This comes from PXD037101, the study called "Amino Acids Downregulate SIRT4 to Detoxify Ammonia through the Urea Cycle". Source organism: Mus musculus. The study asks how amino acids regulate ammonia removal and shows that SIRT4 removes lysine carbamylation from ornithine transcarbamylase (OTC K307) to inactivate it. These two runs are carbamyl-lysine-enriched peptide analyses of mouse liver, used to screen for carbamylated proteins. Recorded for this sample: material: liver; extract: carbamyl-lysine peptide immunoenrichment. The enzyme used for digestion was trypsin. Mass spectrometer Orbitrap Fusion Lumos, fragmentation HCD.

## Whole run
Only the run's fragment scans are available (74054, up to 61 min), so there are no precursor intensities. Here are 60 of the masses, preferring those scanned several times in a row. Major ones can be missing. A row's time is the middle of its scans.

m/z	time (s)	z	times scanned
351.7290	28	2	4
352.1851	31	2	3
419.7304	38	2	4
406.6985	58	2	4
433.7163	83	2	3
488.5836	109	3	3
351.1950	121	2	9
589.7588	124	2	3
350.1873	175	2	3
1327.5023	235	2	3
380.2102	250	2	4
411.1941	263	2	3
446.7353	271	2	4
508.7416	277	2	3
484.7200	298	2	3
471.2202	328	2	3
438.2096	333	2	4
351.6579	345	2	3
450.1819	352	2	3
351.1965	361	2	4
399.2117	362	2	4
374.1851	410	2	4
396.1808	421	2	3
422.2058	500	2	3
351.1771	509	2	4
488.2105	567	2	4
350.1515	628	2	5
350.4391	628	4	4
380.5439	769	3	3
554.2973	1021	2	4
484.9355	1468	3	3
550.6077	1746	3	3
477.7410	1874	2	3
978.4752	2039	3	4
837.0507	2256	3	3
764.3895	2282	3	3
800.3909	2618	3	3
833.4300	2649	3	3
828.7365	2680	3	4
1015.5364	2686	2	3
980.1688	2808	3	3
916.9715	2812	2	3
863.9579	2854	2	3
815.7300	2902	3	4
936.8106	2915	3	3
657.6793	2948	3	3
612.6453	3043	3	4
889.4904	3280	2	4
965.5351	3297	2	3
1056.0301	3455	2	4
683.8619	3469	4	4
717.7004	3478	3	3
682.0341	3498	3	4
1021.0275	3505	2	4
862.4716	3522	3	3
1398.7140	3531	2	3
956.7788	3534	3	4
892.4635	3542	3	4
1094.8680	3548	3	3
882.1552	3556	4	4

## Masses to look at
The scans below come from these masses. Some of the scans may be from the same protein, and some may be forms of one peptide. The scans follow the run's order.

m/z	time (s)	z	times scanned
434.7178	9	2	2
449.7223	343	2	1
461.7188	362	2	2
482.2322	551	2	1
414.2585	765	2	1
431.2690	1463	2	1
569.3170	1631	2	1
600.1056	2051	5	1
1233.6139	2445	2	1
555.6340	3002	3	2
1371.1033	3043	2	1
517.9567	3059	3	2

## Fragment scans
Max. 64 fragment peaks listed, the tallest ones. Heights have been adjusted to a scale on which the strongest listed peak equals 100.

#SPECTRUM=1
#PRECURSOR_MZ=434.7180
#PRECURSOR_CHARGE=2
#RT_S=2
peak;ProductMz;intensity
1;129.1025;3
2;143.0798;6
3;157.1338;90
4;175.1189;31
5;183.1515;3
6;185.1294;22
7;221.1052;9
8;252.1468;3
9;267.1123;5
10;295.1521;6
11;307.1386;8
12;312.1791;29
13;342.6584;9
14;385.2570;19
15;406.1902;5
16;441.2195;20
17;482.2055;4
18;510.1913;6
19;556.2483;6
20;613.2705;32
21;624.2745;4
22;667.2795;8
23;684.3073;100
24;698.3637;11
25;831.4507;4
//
Peptide call: AIAGDEHR, probability 99%
Annotation:
175.12  y1
312.18  y2
441.22  y3
556.25  y4
613.27  y5
307.14  y5^2
684.31  y6
342.66  y6^2
185.13  b2
295.15  y2-NH3
667.28  y6-NH3
157.13  a2

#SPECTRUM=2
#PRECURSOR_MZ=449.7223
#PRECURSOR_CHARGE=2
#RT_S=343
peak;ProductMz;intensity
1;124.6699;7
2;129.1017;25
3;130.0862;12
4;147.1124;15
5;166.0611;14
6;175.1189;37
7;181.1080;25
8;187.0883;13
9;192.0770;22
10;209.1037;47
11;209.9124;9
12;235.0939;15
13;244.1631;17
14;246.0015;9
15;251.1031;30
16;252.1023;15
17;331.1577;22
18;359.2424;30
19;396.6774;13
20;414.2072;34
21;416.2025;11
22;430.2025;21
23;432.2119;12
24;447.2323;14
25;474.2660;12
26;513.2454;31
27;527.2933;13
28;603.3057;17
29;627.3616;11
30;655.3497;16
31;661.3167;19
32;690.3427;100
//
Peptide call: AHSEDAIR, probability 99%
Annotation:
175.12  y1
359.24  y3
474.27  y4
603.31  y5
690.34  y6
414.21  y7^2
209.10  b2
181.11  a2

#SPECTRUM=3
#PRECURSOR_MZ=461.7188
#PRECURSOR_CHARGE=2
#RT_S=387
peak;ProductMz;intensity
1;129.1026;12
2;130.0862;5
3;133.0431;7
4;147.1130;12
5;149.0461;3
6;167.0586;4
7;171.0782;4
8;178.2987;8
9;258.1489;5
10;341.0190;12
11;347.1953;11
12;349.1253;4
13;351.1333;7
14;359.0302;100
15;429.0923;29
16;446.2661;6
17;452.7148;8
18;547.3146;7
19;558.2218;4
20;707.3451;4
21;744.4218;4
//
Peptide call: QSC(+57.02)TVAEK, probability 99%
Annotation:
147.11  y1
347.20  y3
446.27  y4
547.31  y5
707.35  y6
129.10  y1-H2O
130.09  y1-NH3
258.15  y2-H2O
452.71  prec-H2O^2
133.04  imm. C(cam)

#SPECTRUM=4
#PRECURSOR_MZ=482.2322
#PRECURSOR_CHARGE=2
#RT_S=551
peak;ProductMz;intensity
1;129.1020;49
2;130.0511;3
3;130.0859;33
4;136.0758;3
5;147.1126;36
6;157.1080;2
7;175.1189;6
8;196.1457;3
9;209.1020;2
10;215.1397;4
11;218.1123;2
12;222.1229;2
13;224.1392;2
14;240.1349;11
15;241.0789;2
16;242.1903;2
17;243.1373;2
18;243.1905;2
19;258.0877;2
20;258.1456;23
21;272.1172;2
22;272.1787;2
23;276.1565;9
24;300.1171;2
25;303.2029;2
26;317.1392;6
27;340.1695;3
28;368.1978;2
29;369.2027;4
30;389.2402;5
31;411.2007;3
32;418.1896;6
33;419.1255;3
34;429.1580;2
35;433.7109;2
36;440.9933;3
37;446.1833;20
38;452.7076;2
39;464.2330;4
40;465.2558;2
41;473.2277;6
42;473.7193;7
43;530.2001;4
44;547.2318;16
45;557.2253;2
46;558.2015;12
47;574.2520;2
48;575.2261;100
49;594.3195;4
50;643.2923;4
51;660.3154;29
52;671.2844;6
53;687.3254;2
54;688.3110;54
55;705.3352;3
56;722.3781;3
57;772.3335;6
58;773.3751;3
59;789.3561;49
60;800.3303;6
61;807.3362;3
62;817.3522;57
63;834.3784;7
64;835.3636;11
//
Peptide call: RC(+57.02)EELEK, probability 99%
Annotation:
147.11  y1
276.16  y2
389.24  y3
317.14  b2
446.18  b3
575.23  b4
688.31  b5
817.35  b6
129.10  y1-H2O
130.09  y1-NH3
258.15  y2-H2O
300.12  b2-NH3
429.16  b3-NH3
558.20  b4-NH3
671.28  b5-NH3
800.33  b6-NH3
418.19  a3
547.23  a4
660.32  a5
789.36  a6
473.23  prec-H2O^2
473.72  prec-NH3^2
419.13  internal-C(+57.02)EE

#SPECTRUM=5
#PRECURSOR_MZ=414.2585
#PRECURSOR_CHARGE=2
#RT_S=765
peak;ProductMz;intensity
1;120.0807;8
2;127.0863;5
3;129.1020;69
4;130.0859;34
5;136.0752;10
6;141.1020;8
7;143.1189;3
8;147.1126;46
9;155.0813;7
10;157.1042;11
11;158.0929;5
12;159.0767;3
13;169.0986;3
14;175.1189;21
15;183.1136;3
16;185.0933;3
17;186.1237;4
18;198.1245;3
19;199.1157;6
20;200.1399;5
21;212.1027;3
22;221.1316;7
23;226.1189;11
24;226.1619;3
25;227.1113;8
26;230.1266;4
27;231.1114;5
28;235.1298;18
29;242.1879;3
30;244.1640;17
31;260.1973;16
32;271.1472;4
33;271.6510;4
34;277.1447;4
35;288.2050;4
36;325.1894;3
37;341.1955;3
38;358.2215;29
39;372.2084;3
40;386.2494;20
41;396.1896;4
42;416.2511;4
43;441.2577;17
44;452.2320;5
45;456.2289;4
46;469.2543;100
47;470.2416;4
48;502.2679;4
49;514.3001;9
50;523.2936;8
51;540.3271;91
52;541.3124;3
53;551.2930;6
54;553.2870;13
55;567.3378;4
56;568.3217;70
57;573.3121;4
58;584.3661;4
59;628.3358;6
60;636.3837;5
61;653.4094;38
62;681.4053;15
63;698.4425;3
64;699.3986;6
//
Peptide call: RSPQVLK, probability 85% or other, probability 15%
Annotation:
147.11  y1
260.20  y2
244.16  y4^2
584.37  y5
341.20  b3
469.25  b4
235.13  b4^2
568.32  b5
681.41  b6
129.10  y1-H2O
130.09  y1-NH3
242.19  y2-H2O
653.41  y6-H2O
227.11  b2-NH3
452.23  b4-NH3
551.29  b5-NH3
441.26  a4
540.33  a5
185.09  internal-SP
198.12  internal-PQ-CO
226.12  internal-PQ
325.19  internal-PQV

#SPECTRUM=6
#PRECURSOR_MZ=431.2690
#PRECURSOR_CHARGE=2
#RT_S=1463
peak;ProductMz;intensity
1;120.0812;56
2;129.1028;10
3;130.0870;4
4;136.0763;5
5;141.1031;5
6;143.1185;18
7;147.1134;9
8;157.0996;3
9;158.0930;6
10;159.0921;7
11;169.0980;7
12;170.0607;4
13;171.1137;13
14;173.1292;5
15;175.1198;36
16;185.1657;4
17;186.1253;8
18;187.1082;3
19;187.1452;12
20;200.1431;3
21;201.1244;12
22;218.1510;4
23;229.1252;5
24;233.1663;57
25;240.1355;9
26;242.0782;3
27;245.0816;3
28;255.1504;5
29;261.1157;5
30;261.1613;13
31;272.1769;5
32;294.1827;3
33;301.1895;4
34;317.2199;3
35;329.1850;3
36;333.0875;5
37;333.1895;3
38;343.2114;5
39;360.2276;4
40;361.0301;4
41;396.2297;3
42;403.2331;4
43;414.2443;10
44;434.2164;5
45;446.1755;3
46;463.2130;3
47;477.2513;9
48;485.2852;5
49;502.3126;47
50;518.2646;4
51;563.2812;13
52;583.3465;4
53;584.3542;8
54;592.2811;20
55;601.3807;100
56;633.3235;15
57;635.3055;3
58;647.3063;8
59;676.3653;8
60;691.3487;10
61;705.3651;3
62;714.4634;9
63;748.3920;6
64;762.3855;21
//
Peptide call: FLVQRAK, probability 65% or other, probability 35%
Annotation:
147.11  y1
218.15  y2
502.31  y4
601.38  y5
301.19  y5^2
714.46  y6
261.16  b2
360.23  b3
129.10  y1-H2O
130.09  y1-NH3
201.12  y2-NH3
485.29  y4-NH3
584.35  y5-NH3
233.17  a2
120.08  imm. F

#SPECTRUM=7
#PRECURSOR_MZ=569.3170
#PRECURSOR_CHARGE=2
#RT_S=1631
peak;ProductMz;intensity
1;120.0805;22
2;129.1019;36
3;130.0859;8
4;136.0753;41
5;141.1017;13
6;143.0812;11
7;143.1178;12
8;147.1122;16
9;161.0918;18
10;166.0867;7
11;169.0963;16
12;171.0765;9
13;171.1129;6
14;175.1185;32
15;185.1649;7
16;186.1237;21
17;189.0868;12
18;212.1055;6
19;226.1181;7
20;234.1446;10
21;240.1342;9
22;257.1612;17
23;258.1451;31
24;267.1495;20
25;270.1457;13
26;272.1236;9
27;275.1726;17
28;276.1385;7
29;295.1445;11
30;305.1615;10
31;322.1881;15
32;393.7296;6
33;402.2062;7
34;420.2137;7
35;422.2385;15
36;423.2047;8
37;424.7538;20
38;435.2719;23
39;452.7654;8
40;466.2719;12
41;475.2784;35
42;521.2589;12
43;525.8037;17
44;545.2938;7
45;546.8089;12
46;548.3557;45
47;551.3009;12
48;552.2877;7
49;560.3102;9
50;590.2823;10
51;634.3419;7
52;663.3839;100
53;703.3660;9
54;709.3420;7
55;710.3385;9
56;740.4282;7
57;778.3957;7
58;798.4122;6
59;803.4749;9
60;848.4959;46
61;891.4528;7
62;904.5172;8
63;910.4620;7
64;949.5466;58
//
Peptide call: STTK(+57.02)DLLFR, probability 75% or other, probability 25%
Annotation:
175.12  y1
322.19  y2
435.27  y3
548.36  y4
663.38  y5
848.50  y6
424.75  y6^2
949.55  y7
475.28  y7^2
525.80  y8^2
189.09  b2
590.28  b5
703.37  b6
305.16  y2-NH3
466.27  y7-H2O^2
171.08  b2-H2O
272.12  b3-H2O
161.09  a2
560.31  prec-H2O^2
120.08  imm. F

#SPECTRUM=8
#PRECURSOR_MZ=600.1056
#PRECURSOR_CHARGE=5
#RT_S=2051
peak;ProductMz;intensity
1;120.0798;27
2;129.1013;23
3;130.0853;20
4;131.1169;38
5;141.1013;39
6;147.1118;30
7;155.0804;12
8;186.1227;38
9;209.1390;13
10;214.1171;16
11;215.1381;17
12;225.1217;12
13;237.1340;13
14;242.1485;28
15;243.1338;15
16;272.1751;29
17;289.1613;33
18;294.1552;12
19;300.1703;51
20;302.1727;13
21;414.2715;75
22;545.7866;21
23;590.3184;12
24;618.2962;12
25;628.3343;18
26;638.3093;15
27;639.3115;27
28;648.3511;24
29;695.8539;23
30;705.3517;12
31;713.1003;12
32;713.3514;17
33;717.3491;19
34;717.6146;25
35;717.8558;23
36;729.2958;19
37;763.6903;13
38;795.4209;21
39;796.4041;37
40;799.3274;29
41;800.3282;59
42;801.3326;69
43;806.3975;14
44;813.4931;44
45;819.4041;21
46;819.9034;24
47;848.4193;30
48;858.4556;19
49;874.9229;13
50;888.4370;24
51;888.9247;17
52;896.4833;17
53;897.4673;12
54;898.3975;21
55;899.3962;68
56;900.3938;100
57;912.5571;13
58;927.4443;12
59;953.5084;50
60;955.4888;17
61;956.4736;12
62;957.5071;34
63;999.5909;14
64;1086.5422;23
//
Peptide call: LQNVGVHVTHHHVEDGFHGTFSFPGLK, probability 90%
Annotation:
147.11  y1
414.27  y4
896.48  y8
953.51  y9
545.79  y10^2
705.35  y13^2
819.40  y15^2
956.47  y17^2
717.35  y19^3
242.15  b2
129.10  y1-H2O
130.09  y1-NH3
639.31  y12-NH3^2
225.12  b2-NH3
294.16  internal-GVH
120.08  imm. F
819.90  y15^2 M+1

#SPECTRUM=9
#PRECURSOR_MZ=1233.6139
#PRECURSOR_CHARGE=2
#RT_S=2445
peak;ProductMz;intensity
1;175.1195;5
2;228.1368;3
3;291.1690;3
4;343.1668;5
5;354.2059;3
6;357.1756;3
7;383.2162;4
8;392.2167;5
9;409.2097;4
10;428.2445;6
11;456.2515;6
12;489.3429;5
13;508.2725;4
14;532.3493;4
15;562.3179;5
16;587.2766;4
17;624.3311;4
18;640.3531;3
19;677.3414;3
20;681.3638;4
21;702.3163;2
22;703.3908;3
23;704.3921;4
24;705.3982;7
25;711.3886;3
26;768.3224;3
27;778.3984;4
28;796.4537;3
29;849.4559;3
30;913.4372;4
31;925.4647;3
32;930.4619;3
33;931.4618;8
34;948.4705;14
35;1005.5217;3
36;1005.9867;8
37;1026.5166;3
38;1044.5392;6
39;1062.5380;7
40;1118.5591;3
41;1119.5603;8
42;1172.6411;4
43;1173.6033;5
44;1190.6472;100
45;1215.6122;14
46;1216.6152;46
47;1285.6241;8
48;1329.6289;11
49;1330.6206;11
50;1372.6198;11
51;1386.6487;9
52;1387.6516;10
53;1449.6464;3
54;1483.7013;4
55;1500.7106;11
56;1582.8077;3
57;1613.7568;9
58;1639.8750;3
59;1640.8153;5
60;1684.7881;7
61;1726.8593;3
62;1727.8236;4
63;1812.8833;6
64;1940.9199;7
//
Peptide call: DLPTVQQALQSGSSEEGVSAVAHR, probability 99%
Annotation:
175.12  y1
383.22  y3
640.35  y6
796.45  y8
1285.62  y13
1372.62  y14
1500.71  y15
1613.76  y16
1812.88  y18
1940.92  y19
1119.56  y22^2
1727.82  b17
1483.70  y15-NH3
1062.54  y21-NH3^2
409.21  b4-H2O
508.27  b5-H2O

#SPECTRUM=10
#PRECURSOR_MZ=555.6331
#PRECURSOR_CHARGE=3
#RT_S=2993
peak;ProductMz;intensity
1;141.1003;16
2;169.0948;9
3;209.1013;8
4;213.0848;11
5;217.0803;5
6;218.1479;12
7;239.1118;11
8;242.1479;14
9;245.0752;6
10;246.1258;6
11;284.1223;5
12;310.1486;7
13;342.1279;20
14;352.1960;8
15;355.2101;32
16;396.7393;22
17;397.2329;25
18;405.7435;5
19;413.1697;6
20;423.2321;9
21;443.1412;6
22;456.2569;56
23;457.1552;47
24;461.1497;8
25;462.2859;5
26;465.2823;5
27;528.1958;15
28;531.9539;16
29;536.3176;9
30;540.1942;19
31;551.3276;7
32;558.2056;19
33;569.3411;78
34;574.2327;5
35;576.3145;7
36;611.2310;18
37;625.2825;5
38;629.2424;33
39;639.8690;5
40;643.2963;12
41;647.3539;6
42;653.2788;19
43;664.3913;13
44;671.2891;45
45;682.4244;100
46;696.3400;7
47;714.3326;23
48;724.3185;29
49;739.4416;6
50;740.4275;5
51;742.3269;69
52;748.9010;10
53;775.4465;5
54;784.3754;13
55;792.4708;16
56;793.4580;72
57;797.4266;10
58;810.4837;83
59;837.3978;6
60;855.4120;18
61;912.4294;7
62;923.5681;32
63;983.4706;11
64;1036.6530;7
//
Peptide call: APDEDTLIQLLTHAK, probability 99%
Annotation:
218.15  y2
355.21  y3
456.26  y4
569.34  y5
682.42  y6
810.48  y7
405.74  y7^2
923.57  y8
462.29  y8^2
1036.65  y9
748.90  y13^2
797.43  y14^2
531.95  y14^3
169.09  b2
284.12  b3
413.17  b4
528.20  b5
629.24  b6
742.33  b7
855.41  b8
983.47  b9
551.33  y5-H2O
792.47  y7-H2O
793.46  y7-NH3
396.74  y7-H2O^2
397.23  y7-NH3^2
611.23  b6-H2O
724.32  b7-H2O
837.40  b8-H2O
141.10  a2
714.33  a7
209.10  internal-HA
217.08  internal-DT
239.11  internal-TH
242.15  internal-IQ
245.08  internal-DE
310.15  internal-THA
342.13  internal-PDE
352.20  internal-LTH
423.23  internal-LTHA
457.16  internal-PDED
461.15  internal-DEDT
465.28  internal-LLTH
558.21  internal-PDEDT
671.29  internal-PDEDTL

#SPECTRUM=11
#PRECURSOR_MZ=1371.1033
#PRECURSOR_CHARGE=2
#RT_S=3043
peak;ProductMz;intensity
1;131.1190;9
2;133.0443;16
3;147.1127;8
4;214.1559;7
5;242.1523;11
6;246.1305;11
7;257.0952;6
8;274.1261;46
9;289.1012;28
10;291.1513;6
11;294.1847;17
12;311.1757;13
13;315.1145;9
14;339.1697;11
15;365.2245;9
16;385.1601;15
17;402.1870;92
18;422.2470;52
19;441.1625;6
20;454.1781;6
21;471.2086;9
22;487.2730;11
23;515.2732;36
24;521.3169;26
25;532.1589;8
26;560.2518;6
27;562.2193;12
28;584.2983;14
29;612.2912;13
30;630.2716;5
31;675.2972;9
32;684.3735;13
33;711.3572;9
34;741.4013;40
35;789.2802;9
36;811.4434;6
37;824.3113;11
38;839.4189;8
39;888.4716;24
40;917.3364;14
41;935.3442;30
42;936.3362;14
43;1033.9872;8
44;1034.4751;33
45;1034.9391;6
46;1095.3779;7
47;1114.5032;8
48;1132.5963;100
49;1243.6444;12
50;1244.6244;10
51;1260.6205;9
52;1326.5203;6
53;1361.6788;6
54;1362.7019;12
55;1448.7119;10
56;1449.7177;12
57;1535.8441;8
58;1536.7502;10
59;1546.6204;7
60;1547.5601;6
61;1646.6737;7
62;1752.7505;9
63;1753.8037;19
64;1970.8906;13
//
Peptide call: LC(+57.02)QLC(+57.02)PGC(+57.02)GC(+57.02)SSTQPFFGYVGAFK, probability 99%
Annotation:
147.11  y1
294.18  y2
365.22  y3
422.25  y4
521.32  y5
684.37  y6
741.40  y7
888.47  y8
1132.60  y10
1260.62  y11
1361.68  y12
1448.71  y13
1033.99  y19^2
274.13  b2
402.19  b3
515.27  b4
675.30  b5
1243.64  y11-NH3
385.16  b3-NH3
246.13  a2
487.27  a4
214.16  internal-QL-CO
242.15  internal-QL
289.10  internal-C(+57.02)Q
315.11  internal-C(+57.02)PG
562.22  internal-C(+57.02)QLC(+57.02)
612.29  internal-PFFGY
711.36  internal-PFFGYV
133.04  imm. C(cam)
1449.72  y13 M+1

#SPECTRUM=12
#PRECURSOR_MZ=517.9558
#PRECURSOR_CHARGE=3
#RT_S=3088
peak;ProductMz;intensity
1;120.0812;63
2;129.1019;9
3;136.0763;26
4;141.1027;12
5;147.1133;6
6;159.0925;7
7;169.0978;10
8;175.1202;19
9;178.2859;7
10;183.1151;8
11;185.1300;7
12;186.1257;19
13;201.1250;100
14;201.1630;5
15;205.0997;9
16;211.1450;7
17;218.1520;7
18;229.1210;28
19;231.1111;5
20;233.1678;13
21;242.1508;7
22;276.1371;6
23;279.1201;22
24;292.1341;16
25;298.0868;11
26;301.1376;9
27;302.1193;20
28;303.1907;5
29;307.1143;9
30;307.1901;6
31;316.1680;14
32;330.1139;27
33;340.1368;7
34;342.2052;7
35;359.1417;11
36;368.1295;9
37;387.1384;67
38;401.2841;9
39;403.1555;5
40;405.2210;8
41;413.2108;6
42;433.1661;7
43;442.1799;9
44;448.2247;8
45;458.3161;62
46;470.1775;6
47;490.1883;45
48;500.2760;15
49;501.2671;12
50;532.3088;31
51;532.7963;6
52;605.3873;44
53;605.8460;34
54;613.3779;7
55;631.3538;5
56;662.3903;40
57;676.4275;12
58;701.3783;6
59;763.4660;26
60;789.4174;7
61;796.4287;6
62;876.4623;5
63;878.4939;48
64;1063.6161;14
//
Peptide call: DLLFK(+57.02)DSAFGLLR, probability 75% or other, probability 25%
Annotation:
175.12  y1
401.28  y3
458.32  y4
605.39  y5
303.19  y5^2
676.43  y6
763.47  y7
878.49  y8
1063.62  y9
532.31  y9^2
605.85  y10^2
662.39  y11^2
229.12  b2
342.21  b3
789.42  b6
876.46  b7
201.13  a2
276.14  internal-AFG
448.22  internal-FK(+57.02)D
120.08  imm. F

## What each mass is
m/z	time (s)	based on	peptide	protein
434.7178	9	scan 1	AIAGDEHR	Ppp5c
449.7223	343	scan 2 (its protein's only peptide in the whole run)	AHSEDAIR	Dtymk (rests on one peptide)
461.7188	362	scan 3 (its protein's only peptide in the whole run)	QSC(+57.02)TVAEK	Ipo4 (rests on one peptide)
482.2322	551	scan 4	RC(+57.02)EELEK	Tcirg1
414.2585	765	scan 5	RSPQVLK	Ptrh2
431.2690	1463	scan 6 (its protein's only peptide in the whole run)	FLVQRAK (uncertain)	Espnl, if the peptide is right (rests on one peptide)
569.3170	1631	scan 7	STTK(+57.02)DLLFR (uncertain)	Tf, if the peptide is right
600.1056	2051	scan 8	LQNVGVHVTHHHVEDGFHGTFSFPGLK	Aadac
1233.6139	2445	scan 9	DLPTVQQALQSGSSEEGVSAVAHR	Tcirg1
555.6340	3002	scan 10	APDEDTLIQLLTHAK	Ptrh2
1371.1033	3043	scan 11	LC(+57.02)QLC(+57.02)PGC(+57.02)GC(+57.02)SSTQPFFGYVGAFK	Tf
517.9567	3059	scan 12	DLLFK(+57.02)DSAFGLLR (uncertain)	Tf, if the peptide is right

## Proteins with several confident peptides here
- Scans 4 and 9: 2 peptides of V-type proton ATPase subunit a (Tcirg1, Q91W06). These scans cover residues 57-63 and 329-352 of its 834 residues.
- Scans 5 and 10: 2 peptides of Peptidyl-tRNA hydrolase 2, mitochondrial (Ptrh2, Q8R2Y8). These scans cover residues 102-108 and 122-136 of its 181 residues.